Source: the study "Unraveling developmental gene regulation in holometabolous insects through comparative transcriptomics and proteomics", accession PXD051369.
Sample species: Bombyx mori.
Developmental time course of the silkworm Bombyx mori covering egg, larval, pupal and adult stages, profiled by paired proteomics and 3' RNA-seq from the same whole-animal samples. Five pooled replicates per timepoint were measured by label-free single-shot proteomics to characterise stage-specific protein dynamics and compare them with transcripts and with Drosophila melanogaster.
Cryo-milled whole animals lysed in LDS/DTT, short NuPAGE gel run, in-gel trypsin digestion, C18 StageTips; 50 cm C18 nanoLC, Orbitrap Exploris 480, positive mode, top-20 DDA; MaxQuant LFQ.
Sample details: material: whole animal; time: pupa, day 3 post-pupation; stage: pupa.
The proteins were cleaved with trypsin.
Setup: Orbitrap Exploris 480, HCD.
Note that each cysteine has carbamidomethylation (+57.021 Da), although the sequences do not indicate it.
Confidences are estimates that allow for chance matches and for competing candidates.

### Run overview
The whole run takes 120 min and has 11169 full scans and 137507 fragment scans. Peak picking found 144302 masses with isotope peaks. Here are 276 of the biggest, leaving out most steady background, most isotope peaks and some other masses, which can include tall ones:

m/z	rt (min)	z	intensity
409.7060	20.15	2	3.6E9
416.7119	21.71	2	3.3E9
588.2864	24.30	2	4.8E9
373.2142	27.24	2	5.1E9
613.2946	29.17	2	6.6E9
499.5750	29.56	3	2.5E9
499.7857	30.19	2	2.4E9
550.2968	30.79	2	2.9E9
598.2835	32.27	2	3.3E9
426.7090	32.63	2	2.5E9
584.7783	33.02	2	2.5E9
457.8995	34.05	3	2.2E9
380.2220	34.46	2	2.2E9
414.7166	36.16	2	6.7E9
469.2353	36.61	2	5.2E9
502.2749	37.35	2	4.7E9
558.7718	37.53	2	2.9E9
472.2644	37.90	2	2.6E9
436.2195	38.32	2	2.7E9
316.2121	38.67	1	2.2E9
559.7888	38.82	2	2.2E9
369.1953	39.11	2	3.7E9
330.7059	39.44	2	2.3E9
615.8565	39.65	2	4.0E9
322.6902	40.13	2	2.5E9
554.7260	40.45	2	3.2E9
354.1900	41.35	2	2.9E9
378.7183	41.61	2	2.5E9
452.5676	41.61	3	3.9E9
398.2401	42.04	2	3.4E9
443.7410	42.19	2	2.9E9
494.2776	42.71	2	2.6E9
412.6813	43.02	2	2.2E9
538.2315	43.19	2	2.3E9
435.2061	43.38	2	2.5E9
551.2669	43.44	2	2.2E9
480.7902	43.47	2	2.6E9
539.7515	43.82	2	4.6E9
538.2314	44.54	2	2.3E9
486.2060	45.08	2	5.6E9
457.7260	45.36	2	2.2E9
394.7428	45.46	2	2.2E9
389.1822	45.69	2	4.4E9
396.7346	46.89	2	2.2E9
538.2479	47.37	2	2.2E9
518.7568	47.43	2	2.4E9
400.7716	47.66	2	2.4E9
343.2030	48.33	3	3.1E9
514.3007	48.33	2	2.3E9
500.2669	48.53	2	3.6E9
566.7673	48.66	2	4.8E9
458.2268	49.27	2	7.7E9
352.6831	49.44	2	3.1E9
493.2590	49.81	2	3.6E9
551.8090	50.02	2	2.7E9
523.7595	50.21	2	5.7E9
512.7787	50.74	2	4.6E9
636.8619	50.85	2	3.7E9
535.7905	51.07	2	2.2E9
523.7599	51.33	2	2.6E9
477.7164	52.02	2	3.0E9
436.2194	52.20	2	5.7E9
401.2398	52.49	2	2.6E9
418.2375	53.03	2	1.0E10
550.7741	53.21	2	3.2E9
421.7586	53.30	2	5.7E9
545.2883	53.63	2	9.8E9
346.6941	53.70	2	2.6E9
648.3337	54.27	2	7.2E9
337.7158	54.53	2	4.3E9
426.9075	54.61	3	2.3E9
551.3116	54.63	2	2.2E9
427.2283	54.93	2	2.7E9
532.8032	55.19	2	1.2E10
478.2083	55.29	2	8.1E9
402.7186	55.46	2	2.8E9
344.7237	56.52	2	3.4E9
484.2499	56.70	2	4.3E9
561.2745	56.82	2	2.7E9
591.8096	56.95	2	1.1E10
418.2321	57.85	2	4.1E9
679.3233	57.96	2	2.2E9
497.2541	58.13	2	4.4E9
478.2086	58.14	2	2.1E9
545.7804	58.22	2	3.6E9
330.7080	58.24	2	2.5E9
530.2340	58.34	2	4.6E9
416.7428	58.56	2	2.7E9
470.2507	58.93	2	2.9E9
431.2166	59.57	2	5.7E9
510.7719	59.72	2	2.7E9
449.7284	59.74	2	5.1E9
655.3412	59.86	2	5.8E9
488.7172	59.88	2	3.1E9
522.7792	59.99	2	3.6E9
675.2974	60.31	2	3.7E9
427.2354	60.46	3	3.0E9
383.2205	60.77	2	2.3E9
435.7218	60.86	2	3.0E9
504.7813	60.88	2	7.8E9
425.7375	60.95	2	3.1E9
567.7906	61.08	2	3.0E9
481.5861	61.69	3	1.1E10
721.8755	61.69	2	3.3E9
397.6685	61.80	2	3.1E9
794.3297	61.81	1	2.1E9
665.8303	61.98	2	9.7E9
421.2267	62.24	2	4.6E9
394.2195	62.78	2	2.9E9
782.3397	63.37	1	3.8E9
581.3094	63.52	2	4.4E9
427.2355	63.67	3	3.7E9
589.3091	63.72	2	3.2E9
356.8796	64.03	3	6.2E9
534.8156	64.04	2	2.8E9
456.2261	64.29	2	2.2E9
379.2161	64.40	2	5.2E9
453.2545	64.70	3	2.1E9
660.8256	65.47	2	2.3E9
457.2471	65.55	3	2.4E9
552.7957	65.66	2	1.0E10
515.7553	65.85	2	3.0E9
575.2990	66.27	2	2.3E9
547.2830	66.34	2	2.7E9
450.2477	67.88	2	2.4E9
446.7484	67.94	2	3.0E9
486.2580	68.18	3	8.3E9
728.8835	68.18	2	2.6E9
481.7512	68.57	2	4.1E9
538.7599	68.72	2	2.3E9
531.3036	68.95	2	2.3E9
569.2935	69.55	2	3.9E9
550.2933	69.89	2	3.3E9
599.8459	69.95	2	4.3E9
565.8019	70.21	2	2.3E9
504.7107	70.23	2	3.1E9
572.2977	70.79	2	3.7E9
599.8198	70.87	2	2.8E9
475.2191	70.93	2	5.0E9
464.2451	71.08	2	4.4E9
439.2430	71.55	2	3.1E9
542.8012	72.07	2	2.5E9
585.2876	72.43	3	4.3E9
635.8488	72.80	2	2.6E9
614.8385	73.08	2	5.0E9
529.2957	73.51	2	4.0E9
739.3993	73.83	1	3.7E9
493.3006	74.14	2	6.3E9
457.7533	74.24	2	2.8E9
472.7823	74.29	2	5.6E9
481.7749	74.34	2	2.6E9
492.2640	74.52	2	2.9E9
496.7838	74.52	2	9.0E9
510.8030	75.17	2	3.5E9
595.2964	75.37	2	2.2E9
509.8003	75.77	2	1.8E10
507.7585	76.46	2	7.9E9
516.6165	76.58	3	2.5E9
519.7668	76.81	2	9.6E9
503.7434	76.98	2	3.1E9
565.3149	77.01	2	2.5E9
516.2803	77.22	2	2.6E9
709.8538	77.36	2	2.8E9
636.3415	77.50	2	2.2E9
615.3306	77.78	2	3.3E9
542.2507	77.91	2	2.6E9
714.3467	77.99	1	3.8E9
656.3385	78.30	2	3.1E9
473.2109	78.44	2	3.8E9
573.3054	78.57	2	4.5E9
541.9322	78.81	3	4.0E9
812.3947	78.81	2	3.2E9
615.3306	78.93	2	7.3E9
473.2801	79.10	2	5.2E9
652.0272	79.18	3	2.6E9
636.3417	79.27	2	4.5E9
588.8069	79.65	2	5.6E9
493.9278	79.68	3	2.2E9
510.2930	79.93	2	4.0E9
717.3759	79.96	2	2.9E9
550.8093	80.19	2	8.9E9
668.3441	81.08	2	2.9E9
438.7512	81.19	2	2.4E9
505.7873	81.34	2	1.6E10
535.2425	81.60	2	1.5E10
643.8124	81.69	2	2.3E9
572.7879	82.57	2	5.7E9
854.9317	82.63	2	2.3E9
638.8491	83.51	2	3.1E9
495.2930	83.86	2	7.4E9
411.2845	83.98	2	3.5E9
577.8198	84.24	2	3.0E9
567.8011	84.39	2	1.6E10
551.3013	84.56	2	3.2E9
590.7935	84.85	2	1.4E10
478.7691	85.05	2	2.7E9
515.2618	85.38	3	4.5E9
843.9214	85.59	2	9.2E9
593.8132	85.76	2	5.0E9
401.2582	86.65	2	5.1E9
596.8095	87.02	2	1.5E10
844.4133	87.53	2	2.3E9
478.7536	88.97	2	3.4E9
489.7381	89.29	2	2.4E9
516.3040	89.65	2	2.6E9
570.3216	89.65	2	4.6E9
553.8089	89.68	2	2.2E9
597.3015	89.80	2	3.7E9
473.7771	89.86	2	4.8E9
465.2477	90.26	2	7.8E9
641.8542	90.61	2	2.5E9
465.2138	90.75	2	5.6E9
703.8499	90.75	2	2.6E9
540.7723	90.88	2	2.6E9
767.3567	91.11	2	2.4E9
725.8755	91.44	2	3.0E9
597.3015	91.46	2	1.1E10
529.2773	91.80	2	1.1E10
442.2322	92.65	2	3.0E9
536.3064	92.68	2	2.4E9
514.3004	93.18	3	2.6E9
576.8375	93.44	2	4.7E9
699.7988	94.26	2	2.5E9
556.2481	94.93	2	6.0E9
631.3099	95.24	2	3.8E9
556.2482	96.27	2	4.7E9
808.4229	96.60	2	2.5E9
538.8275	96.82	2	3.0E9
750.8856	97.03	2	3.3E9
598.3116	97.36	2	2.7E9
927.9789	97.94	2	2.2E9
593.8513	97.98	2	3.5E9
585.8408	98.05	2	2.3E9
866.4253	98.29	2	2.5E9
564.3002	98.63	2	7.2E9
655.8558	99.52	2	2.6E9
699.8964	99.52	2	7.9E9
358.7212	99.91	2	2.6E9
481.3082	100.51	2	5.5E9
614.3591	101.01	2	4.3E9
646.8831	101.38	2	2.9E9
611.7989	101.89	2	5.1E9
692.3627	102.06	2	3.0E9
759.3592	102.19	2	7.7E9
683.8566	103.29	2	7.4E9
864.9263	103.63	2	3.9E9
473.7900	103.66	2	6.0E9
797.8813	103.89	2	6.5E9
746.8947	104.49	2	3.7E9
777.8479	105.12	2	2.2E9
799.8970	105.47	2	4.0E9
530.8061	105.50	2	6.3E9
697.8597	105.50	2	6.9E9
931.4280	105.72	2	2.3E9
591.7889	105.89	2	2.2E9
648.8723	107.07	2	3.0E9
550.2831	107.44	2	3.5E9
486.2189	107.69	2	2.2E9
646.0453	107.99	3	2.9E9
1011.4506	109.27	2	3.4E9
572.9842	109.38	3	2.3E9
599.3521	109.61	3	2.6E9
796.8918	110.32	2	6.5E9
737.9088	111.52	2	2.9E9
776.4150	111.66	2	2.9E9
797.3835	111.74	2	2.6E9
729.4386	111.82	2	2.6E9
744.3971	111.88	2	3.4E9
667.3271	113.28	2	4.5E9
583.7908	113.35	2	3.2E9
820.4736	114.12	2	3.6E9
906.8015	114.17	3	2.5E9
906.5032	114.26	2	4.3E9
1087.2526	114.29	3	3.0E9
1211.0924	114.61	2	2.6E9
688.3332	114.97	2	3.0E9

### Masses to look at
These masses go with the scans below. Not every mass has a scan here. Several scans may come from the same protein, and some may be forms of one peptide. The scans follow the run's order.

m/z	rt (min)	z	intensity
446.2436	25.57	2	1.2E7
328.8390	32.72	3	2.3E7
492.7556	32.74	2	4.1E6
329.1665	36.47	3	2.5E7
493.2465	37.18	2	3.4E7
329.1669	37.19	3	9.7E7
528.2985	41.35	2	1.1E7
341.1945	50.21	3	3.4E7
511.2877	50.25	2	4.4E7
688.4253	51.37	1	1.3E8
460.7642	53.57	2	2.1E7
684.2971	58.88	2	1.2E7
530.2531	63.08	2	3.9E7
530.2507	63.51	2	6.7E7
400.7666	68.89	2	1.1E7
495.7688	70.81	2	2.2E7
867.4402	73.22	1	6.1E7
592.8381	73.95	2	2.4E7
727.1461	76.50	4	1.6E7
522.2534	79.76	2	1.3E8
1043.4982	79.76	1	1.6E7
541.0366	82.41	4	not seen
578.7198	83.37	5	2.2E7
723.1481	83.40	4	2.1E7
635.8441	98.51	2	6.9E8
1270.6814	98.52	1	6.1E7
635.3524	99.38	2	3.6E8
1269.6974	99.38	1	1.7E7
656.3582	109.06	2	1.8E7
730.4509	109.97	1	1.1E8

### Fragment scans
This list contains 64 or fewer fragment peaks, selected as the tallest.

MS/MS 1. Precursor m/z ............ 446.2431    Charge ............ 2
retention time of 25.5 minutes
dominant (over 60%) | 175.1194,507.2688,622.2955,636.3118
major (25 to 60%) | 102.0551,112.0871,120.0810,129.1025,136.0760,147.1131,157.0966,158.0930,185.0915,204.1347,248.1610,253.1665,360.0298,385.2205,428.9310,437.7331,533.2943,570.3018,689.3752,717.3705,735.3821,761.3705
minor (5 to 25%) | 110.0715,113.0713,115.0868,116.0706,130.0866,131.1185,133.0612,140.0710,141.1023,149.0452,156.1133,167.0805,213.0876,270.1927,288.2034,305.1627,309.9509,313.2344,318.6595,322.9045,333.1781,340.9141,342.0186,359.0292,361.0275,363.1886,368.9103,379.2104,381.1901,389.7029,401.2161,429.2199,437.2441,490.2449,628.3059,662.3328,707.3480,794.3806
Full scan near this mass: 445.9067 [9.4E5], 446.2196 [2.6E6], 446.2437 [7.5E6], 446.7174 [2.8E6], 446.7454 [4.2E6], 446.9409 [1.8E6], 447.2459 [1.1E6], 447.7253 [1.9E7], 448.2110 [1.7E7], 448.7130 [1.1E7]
Assigned peaks:
ion	m/z
y1	175.12
y3	379.21
y4	507.27
y5	622.30
y6^2	389.70
b2	270.19
b3	385.22
b5	570.30
b6	717.37
y1-NH3	158.09
y2-NH3	305.16
y4-NH3	490.24
y6-NH3	761.37
y6-NH3^2	381.19
b2-NH3	253.17
a6	689.38
precursor-H2O^2	437.24
precursor-NH3^2	437.73
R-NH3 immonium	112.09
F immonium	120.08
Best candidate: IRDQGFR, 99%

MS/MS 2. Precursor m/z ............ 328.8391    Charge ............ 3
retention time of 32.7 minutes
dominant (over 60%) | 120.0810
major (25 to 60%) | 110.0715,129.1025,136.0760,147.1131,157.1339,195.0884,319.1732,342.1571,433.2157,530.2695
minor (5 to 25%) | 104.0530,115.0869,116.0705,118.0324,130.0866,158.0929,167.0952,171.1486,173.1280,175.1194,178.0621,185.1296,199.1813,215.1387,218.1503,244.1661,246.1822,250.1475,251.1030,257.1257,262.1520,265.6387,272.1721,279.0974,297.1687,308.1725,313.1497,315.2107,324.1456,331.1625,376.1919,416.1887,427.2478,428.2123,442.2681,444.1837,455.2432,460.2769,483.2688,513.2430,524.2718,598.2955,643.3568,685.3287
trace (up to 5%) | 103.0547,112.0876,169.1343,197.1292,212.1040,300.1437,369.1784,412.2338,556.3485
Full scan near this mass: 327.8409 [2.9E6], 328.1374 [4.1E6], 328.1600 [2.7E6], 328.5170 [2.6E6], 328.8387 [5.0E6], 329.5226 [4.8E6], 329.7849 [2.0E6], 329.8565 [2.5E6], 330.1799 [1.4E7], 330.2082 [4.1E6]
Assigned peaks:
ion	m/z
y1	175.12
y2	262.15
y3	319.17
y4	433.22
y5	530.27
y5^2	265.64
y6	643.36
b3	342.16
b4	455.24
y1-NH3	158.09
y4-NH3	416.19
y5-NH3	513.24
y5-NH3^2	257.13
b3-H2O	324.15
a4	427.25
int GH-CO	167.10
int GH	195.09
int PN	212.10
int GHI	308.17
H immonium	110.07
R-NH3 immonium	112.09
F immonium	120.08
Best candidate: FGHIPNGSR, 99%

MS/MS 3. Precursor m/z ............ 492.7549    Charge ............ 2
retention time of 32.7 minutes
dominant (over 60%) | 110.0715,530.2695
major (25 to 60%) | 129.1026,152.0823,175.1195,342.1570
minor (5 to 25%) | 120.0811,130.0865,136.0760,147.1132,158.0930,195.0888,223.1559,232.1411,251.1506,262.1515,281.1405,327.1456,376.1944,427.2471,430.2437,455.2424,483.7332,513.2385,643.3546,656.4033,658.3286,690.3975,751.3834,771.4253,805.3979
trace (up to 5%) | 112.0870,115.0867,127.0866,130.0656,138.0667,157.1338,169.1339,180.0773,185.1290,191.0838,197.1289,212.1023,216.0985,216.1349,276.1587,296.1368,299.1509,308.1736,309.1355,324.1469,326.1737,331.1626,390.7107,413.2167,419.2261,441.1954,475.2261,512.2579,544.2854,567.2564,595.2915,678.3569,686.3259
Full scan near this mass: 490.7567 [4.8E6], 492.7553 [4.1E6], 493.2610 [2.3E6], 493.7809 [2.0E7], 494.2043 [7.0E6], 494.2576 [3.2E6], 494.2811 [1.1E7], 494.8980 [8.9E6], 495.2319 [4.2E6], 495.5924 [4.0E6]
Same neutral mass as scan 2, at another charge and at about the same time. Recurring here: scan 2's b3, b4, y1, y2, y5 and y6.
Assigned peaks:
ion	m/z
y1	175.12
y2	262.15
y5	530.27
y6	643.35
y7^2	390.71
y8^2	419.23
b3	342.16
b4	455.24
y1-NH3	158.09
y5-H2O	512.26
y5-NH3	513.24
b3-H2O	324.15
a4	427.25
int GH	195.09
int PN	212.10
int HI-CO	223.16
int HI	251.15
int GHI	308.17
H immonium	110.07
R-NH3 immonium	112.09
F immonium	120.08
Best candidate: FGHIPNGSR, 99%

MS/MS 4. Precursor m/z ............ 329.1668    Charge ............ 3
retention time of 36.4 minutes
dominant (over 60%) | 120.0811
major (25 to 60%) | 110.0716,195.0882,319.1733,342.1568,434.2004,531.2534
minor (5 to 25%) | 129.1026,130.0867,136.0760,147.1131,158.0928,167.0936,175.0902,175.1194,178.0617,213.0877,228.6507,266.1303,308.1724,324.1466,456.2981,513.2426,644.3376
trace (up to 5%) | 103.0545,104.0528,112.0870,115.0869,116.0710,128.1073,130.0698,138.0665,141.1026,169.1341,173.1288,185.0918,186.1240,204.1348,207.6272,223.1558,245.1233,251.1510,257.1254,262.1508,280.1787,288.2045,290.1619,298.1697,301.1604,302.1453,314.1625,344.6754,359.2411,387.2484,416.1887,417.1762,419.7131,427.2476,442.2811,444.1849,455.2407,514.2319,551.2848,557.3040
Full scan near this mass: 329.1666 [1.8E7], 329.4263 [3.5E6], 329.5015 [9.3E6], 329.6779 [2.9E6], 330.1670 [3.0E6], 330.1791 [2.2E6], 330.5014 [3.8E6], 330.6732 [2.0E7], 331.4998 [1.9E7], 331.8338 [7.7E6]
Against scan 2, the neutral mass is about 0.98 Da heavier. Shared peaks include that scan's b3, b4, y1, y2 and y3. Shifted by that mass, divided by the ion's charge: that scan's y4 to 434.20, y5 to 531.25, y5^2 to 266.13, y6 to 644.34.
Assigned peaks:
ion	m/z
y1	175.12
y2	262.15
y3	319.17
y4	434.20
y5	531.25
y5^2	266.13
y6	644.34
y8^2	419.71
b3	342.16
b4	455.24
y1-NH3	158.09
y2-NH3	245.12
y3-H2O	301.16
y3-NH3	302.15
y4-H2O	416.19
y4-NH3	417.18
y5-H2O	513.24
y5-NH3	514.23
y5-H2O^2	257.13
b3-H2O	324.15
a3	314.16
a4	427.25
int GH-CO	167.09
int PN[+0.9840]-CO	185.09
int GH	195.09
int PN[+0.9840]	213.09
int HI-CO	223.16
int HI	251.15
int GHI	308.17
H immonium	110.07
R-NH3 immonium	112.09
F immonium	120.08
Best candidate: FGHIPN[+0.9840]GSR, 99%

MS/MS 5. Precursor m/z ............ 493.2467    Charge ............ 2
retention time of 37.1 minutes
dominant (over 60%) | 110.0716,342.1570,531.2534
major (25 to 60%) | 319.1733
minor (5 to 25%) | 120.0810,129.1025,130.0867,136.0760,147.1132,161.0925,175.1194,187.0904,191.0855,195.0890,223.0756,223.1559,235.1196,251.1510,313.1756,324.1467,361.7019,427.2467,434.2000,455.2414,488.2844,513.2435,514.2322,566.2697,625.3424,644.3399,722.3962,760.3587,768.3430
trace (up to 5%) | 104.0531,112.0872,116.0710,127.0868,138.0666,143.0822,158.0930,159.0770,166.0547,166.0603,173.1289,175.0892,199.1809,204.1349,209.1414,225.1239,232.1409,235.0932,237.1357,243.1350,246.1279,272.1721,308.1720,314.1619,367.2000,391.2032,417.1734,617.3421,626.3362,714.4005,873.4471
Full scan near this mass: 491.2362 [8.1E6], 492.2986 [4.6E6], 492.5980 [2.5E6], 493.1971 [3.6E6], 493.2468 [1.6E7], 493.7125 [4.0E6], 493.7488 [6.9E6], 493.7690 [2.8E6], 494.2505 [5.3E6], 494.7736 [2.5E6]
Same neutral mass as scan 4, in a different charge state. Recurring here: scan 4's b3, b4, y1, y3, y4, y5 and y6.
Assigned peaks:
ion	m/z
y1	175.12
y3	319.17
y4	434.20
y5	531.25
y6	644.34
y7^2	391.20
b3	342.16
b4	455.24
y1-NH3	158.09
y4-NH3	417.17
y5-H2O	513.24
y5-NH3	514.23
b3-H2O	324.15
a3	314.16
a4	427.25
int GH	195.09
int HI-CO	223.16
int HI	251.15
int GHI	308.17
H immonium	110.07
R-NH3 immonium	112.09
F immonium	120.08
Best candidate: FGHIPN[+0.9840]GSR, 99%

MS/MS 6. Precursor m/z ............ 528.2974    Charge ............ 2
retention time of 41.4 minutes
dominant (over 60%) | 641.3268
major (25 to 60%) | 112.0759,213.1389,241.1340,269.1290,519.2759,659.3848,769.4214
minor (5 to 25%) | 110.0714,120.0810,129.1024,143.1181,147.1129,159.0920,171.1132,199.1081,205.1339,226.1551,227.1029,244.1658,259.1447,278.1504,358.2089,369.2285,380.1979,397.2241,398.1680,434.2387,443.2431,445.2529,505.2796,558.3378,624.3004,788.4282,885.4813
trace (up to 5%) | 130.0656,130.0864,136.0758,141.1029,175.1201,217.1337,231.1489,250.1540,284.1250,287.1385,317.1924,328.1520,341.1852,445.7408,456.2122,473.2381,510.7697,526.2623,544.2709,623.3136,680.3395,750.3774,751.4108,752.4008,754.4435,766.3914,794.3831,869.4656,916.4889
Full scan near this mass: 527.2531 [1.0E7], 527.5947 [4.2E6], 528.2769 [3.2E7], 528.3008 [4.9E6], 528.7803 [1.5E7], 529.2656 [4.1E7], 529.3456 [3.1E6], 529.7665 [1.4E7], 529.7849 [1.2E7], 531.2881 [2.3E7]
Assigned peaks:
ion	m/z
y1	175.12
y3	317.19
y4	445.25
y5	558.34
y6	659.38
y7	788.43
y8	885.48
y8^2	443.24
b2	171.11
y8-H2O^2	434.24
b3-H2O	250.15
a2	143.12
Best candidate: VAPETLQAAR, 99%

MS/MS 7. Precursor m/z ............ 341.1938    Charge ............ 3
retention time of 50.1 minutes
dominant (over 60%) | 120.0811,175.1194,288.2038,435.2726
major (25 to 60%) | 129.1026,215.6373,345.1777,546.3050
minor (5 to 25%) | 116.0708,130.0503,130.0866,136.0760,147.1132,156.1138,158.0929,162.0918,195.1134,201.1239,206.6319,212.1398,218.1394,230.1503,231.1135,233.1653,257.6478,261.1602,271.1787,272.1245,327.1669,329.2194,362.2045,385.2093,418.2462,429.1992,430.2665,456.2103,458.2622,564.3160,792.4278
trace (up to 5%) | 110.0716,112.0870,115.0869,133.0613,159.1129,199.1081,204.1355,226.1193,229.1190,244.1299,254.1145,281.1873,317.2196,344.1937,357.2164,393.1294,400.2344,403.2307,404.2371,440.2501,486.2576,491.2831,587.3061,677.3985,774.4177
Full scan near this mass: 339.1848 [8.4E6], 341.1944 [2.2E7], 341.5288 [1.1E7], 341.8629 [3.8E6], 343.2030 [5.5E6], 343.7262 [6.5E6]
Assigned peaks:
ion	m/z
y1	175.12
y2	288.20
y3	435.27
y3^2	218.14
y4	564.32
y5	677.40
y6	792.43
b2	230.15
b3	345.18
b4	458.26
b5	587.31
y1-NH3	158.09
y2-NH3	271.18
y3-NH3	418.25
y4-H2O	546.31
y6-H2O	774.42
b2-H2O	212.14
b3-H2O	327.17
b4-H2O	440.25
a4	430.27
int DI-CO	201.12
int DI	229.12
int FI-CO	233.17
int KD	244.13
int FI	261.16
int KDI	357.22
int KDIE	486.26
R-NH3 immonium	112.09
F immonium	120.08
Best candidate: TKDIEFIR, 99%

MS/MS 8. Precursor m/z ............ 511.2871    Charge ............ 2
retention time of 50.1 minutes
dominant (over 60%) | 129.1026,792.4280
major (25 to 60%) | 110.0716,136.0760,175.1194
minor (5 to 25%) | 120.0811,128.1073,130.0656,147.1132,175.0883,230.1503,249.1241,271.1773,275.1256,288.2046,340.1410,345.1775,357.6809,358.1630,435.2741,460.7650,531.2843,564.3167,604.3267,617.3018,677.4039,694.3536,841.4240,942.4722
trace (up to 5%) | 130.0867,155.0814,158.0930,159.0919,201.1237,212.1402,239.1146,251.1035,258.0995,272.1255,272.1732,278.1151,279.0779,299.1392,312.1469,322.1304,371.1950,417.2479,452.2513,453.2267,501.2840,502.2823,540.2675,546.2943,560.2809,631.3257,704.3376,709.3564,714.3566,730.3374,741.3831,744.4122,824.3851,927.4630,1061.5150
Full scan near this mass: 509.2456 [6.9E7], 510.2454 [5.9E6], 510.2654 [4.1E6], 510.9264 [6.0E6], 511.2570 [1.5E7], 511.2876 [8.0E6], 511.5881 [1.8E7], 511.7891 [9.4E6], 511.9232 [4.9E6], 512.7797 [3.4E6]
Same neutral mass as scan 7, in a different charge state and at about the same time. The peaks in common include scan 7's b2, b3, y1, y2, y3, y4, y5 and y6.
Assigned peaks:
ion	m/z
y1	175.12
y2	288.20
y3	435.27
y4	564.32
y5	677.40
y6	792.43
y7^2	460.77
b2	230.15
b3	345.18
y1-NH3	158.09
y2-NH3	271.18
y7-NH3^2	452.25
b2-H2O	212.14
precursor-H2O^2	502.28
int DIE	358.16
F immonium	120.08
Best candidate: TKDIEFIR, 99%

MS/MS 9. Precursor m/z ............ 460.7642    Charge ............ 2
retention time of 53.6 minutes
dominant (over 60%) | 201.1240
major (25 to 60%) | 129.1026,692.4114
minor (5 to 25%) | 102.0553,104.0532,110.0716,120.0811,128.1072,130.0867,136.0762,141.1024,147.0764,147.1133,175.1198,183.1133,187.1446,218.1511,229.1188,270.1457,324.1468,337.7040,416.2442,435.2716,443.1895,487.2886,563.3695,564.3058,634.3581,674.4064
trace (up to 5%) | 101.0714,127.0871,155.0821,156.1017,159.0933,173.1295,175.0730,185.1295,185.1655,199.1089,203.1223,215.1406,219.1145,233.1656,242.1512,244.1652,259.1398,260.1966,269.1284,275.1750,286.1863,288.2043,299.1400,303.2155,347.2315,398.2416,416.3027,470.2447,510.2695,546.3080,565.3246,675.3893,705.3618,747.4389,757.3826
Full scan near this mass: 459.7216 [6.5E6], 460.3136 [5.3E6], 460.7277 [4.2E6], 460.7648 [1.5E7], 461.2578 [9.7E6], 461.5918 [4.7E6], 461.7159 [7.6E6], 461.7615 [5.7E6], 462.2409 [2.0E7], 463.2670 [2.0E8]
Assigned peaks:
ion	m/z
y1	147.11
y2	303.22
y3	416.30
y4	563.37
y5	692.41
b2	229.12
y1-H2O	129.10
y1-NH3	130.09
y2-NH3	286.19
y5-H2O	674.41
y5-NH3	675.39
y5-H2O^2	337.70
a2	201.12
int EFIR	546.31
E immonium	102.06
F immonium	120.08
Best candidate: DIEFIRK, 85%

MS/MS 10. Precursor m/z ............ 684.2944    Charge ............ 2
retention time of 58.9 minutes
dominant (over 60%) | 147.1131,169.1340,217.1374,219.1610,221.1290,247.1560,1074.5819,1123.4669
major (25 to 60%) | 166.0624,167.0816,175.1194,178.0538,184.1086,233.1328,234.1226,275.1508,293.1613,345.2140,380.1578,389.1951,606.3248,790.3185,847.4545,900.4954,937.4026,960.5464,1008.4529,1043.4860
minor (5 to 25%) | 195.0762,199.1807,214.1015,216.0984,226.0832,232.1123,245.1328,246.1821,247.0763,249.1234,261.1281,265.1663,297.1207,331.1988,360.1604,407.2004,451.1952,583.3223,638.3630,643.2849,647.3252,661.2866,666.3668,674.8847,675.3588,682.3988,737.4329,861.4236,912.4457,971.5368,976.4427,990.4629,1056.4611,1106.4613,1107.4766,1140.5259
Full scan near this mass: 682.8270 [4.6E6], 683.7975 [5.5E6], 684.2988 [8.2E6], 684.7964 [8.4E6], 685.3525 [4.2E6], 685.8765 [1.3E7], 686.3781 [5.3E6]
Assigned peaks:
ion	m/z
y1	175.12
y5	661.29
y7	937.40
y8	1008.45
y9	1123.47
b2	245.13
b3	360.16
y5-H2O	643.28
a2	217.14
Best candidate: LMDAFEENENR, 90%

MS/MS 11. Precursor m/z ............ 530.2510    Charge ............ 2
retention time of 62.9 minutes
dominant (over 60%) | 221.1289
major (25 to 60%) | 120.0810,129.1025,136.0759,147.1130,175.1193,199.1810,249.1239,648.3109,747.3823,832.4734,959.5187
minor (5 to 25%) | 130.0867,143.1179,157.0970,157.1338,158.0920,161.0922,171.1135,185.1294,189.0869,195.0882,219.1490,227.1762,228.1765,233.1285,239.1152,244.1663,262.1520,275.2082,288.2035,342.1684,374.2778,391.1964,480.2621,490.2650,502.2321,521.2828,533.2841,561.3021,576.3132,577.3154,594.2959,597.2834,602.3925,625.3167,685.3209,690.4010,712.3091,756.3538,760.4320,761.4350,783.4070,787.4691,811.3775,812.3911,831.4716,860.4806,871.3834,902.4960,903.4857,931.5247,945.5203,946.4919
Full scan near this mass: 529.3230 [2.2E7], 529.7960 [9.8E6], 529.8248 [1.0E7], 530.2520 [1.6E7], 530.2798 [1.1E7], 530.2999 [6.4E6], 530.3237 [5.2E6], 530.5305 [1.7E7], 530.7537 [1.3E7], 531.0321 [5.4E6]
Assigned peaks:
ion	m/z
y1	175.12
y4	597.28
y5	712.31
y6	811.38
b2	249.12
y1-NH3	158.09
y4-CH4SO	533.28
y5-CH4SO	648.31
y6-CH4SO	747.38
a2	221.13
F immonium	120.08
Best candidate: TFVDFQM[+15.9949]R, 98%
Another precursor seems to contribute: ALSEHGAVVEGHALSVAVESR [z=4] - b2 185.13, y2 262.15, y3 391.20, y4 490.27, y5 561.30, y8 860.48, y9 931.52

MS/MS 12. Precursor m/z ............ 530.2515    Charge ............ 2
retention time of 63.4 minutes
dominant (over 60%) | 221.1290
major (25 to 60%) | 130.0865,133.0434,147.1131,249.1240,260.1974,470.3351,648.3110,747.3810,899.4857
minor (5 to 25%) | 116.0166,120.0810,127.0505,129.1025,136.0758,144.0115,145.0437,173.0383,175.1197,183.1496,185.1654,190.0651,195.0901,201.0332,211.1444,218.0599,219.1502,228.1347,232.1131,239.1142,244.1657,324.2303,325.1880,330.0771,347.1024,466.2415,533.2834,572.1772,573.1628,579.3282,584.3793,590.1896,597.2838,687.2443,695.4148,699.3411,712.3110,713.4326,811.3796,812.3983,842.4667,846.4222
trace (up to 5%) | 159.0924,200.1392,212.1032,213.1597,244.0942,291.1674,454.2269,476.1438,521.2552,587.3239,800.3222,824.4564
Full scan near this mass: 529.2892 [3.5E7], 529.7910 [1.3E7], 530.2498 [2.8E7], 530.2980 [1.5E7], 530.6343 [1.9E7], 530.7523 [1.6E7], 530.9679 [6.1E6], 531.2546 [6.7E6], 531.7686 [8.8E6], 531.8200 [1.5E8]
Same precursor as scan 11. The peaks in common include that scan's b2, y1, y4, y5 and y6.
Assigned peaks:
ion	m/z
y1	175.12
y4	597.28
y5	712.31
y6	811.38
b2	249.12
y4-CH4SO	533.28
y5-CH4SO	648.31
y6-CH4SO	747.38
a2	221.13
F immonium	120.08
Best candidate: TFVDFQM[+15.9949]R, 98%

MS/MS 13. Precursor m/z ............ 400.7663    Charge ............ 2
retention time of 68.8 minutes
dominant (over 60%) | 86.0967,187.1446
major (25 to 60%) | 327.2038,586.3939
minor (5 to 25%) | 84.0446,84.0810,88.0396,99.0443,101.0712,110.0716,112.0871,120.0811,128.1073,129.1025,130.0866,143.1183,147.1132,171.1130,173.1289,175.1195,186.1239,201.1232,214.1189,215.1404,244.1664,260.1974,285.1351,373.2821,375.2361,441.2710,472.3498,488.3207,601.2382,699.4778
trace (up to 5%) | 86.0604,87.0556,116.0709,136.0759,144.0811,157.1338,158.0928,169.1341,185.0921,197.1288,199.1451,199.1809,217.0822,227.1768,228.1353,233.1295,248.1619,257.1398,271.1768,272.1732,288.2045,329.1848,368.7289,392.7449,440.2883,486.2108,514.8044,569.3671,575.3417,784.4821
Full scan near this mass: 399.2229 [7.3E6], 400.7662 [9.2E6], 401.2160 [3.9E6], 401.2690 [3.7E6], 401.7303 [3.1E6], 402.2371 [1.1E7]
Assigned peaks:
ion	m/z
y1	147.11
y2	260.20
y3	373.28
y4	472.35
y5	586.39
y6	699.48
b2	215.14
b3	329.18
y1-H2O	129.10
y1-NH3	130.09
y5-NH3	569.37
b2-H2O	197.13
a2	187.14
int NV-CO	186.12
int LL-CO	199.18
int NV	214.12
int LL	227.18
int LN	228.14
int LNV	327.20
int LNVL	440.29
K-NH3 immonium	84.08
L/I immonium	86.10
N immonium	87.06
Best candidate: TLNVLLK, 99%

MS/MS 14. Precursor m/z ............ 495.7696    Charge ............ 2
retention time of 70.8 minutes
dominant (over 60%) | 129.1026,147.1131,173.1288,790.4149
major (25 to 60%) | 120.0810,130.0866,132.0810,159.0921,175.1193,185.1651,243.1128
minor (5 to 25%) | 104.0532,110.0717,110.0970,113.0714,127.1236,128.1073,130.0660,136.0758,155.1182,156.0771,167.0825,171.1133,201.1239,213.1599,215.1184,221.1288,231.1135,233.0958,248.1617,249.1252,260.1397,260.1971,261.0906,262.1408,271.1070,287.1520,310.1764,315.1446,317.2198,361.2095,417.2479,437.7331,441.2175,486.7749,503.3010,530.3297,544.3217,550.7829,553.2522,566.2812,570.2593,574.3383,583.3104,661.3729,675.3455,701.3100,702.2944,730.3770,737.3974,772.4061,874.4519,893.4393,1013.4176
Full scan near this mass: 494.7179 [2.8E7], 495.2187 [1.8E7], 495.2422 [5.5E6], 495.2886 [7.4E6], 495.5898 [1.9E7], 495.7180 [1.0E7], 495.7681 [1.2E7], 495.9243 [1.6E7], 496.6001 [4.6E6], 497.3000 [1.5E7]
Assigned peaks:
ion	m/z
y1	175.12
y3	417.25
y4	530.33
y5	661.37
y6	790.41
b2	201.12
y6-H2O	772.41
a2	173.13
M immonium	104.05
Best candidate: TVEMLLER, 99%

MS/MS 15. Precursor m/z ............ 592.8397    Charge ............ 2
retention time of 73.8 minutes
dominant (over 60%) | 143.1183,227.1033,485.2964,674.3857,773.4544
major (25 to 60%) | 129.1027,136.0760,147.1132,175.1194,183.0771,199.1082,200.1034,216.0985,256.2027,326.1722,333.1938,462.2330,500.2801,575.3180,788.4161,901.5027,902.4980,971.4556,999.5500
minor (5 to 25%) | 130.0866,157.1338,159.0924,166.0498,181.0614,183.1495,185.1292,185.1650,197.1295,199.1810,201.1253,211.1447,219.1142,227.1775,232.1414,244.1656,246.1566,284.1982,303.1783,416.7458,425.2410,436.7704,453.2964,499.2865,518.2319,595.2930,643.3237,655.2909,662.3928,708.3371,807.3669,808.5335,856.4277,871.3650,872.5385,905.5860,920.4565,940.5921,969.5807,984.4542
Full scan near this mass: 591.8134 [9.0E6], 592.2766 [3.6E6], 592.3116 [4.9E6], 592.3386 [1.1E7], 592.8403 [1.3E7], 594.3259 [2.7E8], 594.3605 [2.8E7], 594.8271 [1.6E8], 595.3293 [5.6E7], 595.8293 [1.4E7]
Assigned peaks:
ion	m/z
y1	175.12
y2	246.16
y4	462.23
y5	575.32
y6	674.39
y7	773.45
y8	902.50
y9	999.55
y9^2	500.28
b2	185.13
a2	157.13
int PEV	326.17
int PEVV	425.24
Best candidate: IAPEVVLSEAR with an M+1 precursor, 90%

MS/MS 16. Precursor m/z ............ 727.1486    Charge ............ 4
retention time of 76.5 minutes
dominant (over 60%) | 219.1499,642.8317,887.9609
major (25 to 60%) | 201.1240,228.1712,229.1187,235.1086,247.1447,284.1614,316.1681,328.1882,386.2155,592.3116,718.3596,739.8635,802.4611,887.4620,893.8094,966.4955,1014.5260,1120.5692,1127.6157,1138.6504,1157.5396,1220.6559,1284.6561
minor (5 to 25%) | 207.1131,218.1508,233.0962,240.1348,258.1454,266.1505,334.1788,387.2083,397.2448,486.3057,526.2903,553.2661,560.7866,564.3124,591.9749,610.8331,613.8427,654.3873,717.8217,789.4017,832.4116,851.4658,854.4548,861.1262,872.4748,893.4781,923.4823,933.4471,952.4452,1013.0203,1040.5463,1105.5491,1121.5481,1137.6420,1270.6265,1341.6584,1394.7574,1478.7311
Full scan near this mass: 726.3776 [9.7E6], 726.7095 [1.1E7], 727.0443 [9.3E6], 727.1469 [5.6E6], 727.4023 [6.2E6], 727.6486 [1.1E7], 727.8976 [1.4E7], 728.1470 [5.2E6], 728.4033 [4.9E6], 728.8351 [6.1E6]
Assigned peaks:
ion	m/z
y4	386.22
y8	802.46
y12	1284.66
y12^2	642.83
y19^2	1013.02
y24^3	861.13
y25^3	893.48
b2	228.17
y12-CH4SO	1220.66
y12-CH4SO^2	610.83
y26-H2O^2	1394.76
y25^3 M+1	893.81
Best candidate: VKPSVLEKPEQSSLVPM[+15.9949]THGFIVPGGR, 90%

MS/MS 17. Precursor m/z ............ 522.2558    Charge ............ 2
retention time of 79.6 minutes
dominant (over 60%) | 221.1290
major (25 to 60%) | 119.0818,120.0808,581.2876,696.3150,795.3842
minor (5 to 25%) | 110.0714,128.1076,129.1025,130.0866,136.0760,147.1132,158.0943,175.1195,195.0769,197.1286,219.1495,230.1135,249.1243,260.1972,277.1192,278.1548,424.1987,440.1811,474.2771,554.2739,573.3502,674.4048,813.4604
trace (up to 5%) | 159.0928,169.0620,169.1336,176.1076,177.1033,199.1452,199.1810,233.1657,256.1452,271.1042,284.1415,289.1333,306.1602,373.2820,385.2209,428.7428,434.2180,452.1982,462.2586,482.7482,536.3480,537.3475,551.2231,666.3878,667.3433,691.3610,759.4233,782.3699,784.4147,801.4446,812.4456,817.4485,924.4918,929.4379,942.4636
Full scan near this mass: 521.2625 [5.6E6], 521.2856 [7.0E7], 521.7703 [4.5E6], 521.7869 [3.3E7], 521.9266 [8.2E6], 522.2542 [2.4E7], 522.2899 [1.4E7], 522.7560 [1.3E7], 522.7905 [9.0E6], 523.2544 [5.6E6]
Relative to scan 11, this peptide measures about 15.99 Da lighter. Shared peaks include scan 11's b2 and y1. Moved by the same mass: that scan's y4 to 581.29, y5 to 696.32, y6 to 795.38.
Assigned peaks:
ion	m/z
y1	175.12
y2	306.16
y3	434.22
y4	581.29
y5	696.32
y6	795.38
b2	249.12
y1-NH3	158.09
y2-NH3	289.13
a2	221.13
F immonium	120.08
Best candidate: TFVDFQMR, 99%

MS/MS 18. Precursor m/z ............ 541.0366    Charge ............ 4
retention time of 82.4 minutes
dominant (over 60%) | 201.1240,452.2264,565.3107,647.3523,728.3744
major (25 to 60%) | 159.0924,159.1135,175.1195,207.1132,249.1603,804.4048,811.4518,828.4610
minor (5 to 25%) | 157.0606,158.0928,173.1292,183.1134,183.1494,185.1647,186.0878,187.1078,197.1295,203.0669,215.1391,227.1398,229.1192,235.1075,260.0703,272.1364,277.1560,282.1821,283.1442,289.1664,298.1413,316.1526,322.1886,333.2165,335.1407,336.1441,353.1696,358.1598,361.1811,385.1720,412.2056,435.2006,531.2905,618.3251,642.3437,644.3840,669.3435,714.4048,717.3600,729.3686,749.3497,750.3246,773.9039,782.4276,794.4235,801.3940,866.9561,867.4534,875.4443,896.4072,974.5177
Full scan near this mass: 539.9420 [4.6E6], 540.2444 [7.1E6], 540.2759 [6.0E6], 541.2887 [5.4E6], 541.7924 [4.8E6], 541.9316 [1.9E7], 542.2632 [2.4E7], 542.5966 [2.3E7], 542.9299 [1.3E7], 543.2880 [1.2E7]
Assigned peaks:
ion	m/z
y3	333.22
y6	714.40
y7	811.45
y8	974.52
y12^2	717.36
y13^2	773.90
y15^2	866.96
b2	201.12
b3	316.15
y4-NH3^2	215.14
y7-NH3	794.42
b2-H2O	183.11
b3-H2O	298.14
a2	173.13
y15^2 M+1	867.45
Best candidate: LSDISVIDSEKYPHMLSVK, 99%

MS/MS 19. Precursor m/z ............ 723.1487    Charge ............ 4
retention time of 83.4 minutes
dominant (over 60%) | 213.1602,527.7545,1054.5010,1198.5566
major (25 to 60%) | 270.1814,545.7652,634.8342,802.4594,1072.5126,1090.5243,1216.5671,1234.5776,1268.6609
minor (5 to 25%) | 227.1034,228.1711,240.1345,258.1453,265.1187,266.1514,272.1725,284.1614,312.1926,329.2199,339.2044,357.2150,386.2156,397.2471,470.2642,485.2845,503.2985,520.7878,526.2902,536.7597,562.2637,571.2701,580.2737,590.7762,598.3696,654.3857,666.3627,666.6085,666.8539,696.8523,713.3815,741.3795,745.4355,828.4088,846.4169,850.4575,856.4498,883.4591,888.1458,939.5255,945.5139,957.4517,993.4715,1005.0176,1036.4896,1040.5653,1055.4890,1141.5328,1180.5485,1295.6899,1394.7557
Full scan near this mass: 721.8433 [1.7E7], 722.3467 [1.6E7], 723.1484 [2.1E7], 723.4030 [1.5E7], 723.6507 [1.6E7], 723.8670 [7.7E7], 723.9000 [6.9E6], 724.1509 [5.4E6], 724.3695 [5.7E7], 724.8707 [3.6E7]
Relative to scan 16, the neutral mass is about 16.00 Da lighter. Shared peaks include scan 16's b2, y4 and y8. Shifted by that mass, divided by the ion's charge: scan 16's y12 to 1268.66, y12^2 to 634.83, y19^2 to 1005.02, y25^3 to 888.15.
Assigned peaks:
ion	m/z
y4	386.22
y5	485.28
y6	598.37
y7	745.44
y8	802.46
y9	939.53
y9^2	470.26
y10	1040.57
y10^2	520.79
y12	1268.66
y12^2	634.83
y19^2	1005.02
y25^3	888.15
y25^4	666.36
b2	228.17
y17-NH3^2	883.46
int PSV-H2O	266.15
int PSV	284.16
int PSVL	397.25
int PSVLE	526.29
int PSVLEK	654.39
y25^4 M+1	666.61
y25^4 M+2	666.85
Best candidate: VKPSVLEKPEQSSLVPMTHGFIVPGGR, 90%

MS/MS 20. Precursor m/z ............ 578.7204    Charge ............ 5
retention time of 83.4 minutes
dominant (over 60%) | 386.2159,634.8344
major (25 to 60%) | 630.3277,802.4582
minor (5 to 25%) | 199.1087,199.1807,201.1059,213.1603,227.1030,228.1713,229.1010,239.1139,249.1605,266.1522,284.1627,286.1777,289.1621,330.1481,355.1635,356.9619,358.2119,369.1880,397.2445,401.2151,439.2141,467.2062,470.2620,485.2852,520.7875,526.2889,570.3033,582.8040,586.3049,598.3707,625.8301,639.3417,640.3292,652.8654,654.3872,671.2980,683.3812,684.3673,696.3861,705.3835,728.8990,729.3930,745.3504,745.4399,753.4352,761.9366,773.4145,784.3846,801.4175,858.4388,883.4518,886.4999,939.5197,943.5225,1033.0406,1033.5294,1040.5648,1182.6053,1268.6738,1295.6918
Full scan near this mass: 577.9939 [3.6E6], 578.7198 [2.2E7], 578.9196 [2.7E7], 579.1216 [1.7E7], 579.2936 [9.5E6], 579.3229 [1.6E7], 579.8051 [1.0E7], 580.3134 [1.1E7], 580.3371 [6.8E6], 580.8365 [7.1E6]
Same neutral mass as scan 19, in a different charge state and at about the same time. Shared peaks include scan 19's y7, y8, y9, y9^2, y10, y10^2, y12 and y12^2.
Assigned peaks:
ion	m/z
y3	289.16
y4	386.22
y5	485.29
y6	598.37
y7	745.44
y8	802.46
y9	939.52
y9^2	470.26
y10	1040.56
y10^2	520.79
y11^2	586.30
y12	1268.67
y12^2	634.83
y13^2	684.37
b2	228.17
b13^2	705.38
b14^2	761.94
y4-NH3	369.19
y12-H2O^2	625.83
y17-NH3^2	883.45
b12-H2O^2	652.87
b13-H2O^2	696.39
int PE-CO	199.11
int PM-CO	201.11
int VL	213.16
int PE	227.10
int PM	229.10
int TH	239.11
int PSV-H2O	266.15
int PSV	284.16
int PMT	330.15
int PEQ	355.16
int PSVL	397.24
int PMTH	467.21
int PSVLE	526.29
int PSVLEK	654.39
int PMTHGF	671.30
Best candidate: VKPSVLEKPEQSSLVPMTHGFIVPGGR, 99%

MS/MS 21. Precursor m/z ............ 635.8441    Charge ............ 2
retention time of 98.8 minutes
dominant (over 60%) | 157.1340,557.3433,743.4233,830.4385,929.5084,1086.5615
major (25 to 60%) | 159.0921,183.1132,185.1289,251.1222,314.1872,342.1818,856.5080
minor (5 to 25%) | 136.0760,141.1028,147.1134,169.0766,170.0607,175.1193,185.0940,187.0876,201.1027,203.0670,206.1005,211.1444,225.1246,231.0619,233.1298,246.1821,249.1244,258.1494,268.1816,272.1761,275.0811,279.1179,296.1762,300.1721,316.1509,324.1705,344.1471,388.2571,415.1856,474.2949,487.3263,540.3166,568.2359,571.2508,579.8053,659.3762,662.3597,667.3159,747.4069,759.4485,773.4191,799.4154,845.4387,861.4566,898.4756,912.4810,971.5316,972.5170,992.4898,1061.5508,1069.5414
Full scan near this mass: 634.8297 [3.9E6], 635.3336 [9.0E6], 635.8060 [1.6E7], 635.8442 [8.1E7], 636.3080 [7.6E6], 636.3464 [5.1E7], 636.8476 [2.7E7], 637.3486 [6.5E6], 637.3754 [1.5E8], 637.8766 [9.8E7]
Assigned peaks:
ion	m/z
y1	175.12
y5	557.34
y6	743.42
y7	856.51
y8	971.53
y9	1086.56
b2	185.13
b4	415.19
y5-NH3	540.32
y9-NH3	1069.54
a2	157.13
int N[+0.9840]D-CO	203.07
int N[+0.9840]D	231.06
int IW-CO	272.18
int IW	300.17
int LN[+0.9840]D	344.15
W immonium	159.09
Best candidate: ALN[+0.9840]DIWPTLAR, 95%

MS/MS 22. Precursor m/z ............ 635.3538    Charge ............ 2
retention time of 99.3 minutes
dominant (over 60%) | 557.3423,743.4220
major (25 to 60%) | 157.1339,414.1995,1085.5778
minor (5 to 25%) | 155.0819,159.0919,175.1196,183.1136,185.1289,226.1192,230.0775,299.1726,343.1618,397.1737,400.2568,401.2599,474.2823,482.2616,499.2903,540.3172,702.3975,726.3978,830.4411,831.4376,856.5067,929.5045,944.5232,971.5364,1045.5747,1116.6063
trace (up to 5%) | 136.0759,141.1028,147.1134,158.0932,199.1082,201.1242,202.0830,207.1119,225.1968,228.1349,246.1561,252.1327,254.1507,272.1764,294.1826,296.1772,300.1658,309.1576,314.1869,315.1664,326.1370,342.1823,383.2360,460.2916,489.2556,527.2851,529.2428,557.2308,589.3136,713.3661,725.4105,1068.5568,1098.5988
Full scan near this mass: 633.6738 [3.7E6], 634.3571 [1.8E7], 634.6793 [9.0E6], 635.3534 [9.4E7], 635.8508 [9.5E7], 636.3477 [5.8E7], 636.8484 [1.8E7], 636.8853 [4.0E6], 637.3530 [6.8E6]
Against scan 21, the neutral mass is about 0.98 Da lighter. Recurring here: scan 21's b2, y1, y5, y6, y7 and y8. Shifted by that mass: that scan's b4 to 414.20, y9 to 1085.58.
Assigned peaks:
ion	m/z
y1	175.12
y2	246.16
y4	460.29
y5	557.34
y6	743.42
y7	856.51
y8	971.54
y9	1085.58
b2	185.13
b3	299.17
b4	414.20
b5	527.29
b6	713.37
y1-NH3	158.09
y5-NH3	540.32
y6-H2O	725.41
y6-NH3	726.40
y9-NH3	1068.56
b4-NH3	397.17
a2	157.13
a5	499.29
int PT	199.11
int ND-CO	202.08
int LN	228.13
int ND	230.08
int LND	343.16
int NDIW	529.24
W immonium	159.09
Best candidate: ALNDIWPTLAR, 99%

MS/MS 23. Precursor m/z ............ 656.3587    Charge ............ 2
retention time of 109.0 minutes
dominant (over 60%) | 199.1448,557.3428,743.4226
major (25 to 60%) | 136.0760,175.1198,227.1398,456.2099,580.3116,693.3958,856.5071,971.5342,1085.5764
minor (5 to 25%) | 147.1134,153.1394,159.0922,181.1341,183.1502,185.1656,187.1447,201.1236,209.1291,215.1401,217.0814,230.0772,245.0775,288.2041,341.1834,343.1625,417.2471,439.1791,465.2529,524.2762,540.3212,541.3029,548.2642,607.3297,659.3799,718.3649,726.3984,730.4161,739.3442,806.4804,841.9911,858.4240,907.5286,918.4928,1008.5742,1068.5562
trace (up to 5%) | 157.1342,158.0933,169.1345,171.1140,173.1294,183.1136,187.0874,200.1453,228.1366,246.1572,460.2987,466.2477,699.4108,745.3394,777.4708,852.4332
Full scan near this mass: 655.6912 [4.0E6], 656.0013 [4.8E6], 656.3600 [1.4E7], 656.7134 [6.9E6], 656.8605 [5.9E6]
Compared with scan 22, the neutral mass is about 42.01 Da heavier. Shared peaks include scan 22's y1, y2, y5, y6, y7, y8 and y9. Shifted by that mass: that scan's b2 to 227.14, b3 to 341.18, b4 to 456.21.
Assigned peaks:
ion	m/z
y1	175.12
y2	246.16
y5	557.34
y6	743.42
y7	856.51
y8	971.53
y9	1085.58
b2	227.14
b3	341.18
b4	456.21
b7	852.43
y1-NH3	158.09
y5-NH3	540.32
y6-NH3	726.40
y9-NH3	1068.56
b2-H2O	209.13
b4-NH3	439.18
a2	199.14
int TL-CO	187.14
int TL	215.14
int LN	228.14
int ND	230.08
int LND	343.16
W immonium	159.09
Best candidate: [+42.0106]-ALNDIWPTLAR, 80%

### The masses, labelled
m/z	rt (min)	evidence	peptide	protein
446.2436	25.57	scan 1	IRDQGFR	Trehalase (P32358)
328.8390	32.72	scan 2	FGHIPNGSR	Trehalase (P32358)
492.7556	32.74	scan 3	FGHIPNGSR	Trehalase (P32358)
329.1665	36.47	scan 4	FGHIPN[+0.9840]GSR	Trehalase (P32358)
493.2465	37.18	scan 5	FGHIPN[+0.9840]GSR	Trehalase (P32358)
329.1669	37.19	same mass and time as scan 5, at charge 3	FGHIPN[+0.9840]GSR	Trehalase (P32358)
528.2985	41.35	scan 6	VAPETLQAAR	Serine/threonine-protein phosphatase 6 regulatory subunit 3 (A0A8R2M8M3)
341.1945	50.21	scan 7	TKDIEFIR	Trehalase (P32358)
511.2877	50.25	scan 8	TKDIEFIR	Trehalase (P32358)
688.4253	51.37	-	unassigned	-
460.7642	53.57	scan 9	DIEFIRK	Trehalase (P32358)
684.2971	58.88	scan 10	LMDAFEENENR	Serine/threonine-protein phosphatase 6 regulatory subunit 3 (A0A8R2M8M3)
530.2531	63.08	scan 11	TFVDFQM[+15.9949]R	Trehalase (P32358)
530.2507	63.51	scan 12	TFVDFQM[+15.9949]R	Trehalase (P32358)
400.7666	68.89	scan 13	TLNVLLK	Serine/threonine-protein phosphatase 6 regulatory subunit 3 (A0A8R2M8M3)
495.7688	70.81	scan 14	TVEMLLER	Serine/threonine-protein phosphatase 6 regulatory subunit 3 (A0A8R2M8M3)
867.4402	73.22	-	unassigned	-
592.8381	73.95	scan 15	IAPEVVLSEAR with an M+1 precursor	-
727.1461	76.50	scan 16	VKPSVLEKPEQSSLVPM[+15.9949]THGFIVPGGR	Trehalase (P32358)
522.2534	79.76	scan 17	TFVDFQMR	Trehalase (P32358)
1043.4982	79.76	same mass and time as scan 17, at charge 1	TFVDFQMR	Trehalase (P32358)
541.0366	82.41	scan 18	LSDISVIDSEKYPHMLSVK	U6 snRNA-associated Sm-like protein LSm2 (A0A8R2AMP9)
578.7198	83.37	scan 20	VKPSVLEKPEQSSLVPMTHGFIVPGGR	Trehalase (P32358)
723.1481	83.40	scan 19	VKPSVLEKPEQSSLVPMTHGFIVPGGR	Trehalase (P32358)
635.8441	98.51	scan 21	ALN[+0.9840]DIWPTLAR	Trehalase (P32358)
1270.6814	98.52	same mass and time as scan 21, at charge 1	ALN[+0.9840]DIWPTLAR	Trehalase (P32358)
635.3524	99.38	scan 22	ALNDIWPTLAR	Trehalase (P32358)
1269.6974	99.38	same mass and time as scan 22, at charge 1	ALNDIWPTLAR	Trehalase (P32358)
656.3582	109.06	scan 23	[+42.0106]-ALNDIWPTLAR (uncertain)	Trehalase (P32358), if the peptide is right
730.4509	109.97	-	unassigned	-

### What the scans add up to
- Scans 1, 2, 3, 4, 5, 7, 8, 9, 11, 12, 16, 17, 19, 20, 21 and 22: 7 peptides of Trehalase (P32358). These scans cover residues 47-54, 112-118, 123-133, 135-161, 200-208 and 231-239 of its 579 residues. Scan 23 may belong here too.
- Scans 6, 10, 13 and 14: 4 peptides of Serine/threonine-protein phosphatase 6 regulatory subunit 3 (A0A8R2M8M3). These scans cover residues 12-18, 127-134, 520-530 and 551-560 of its 842 residues.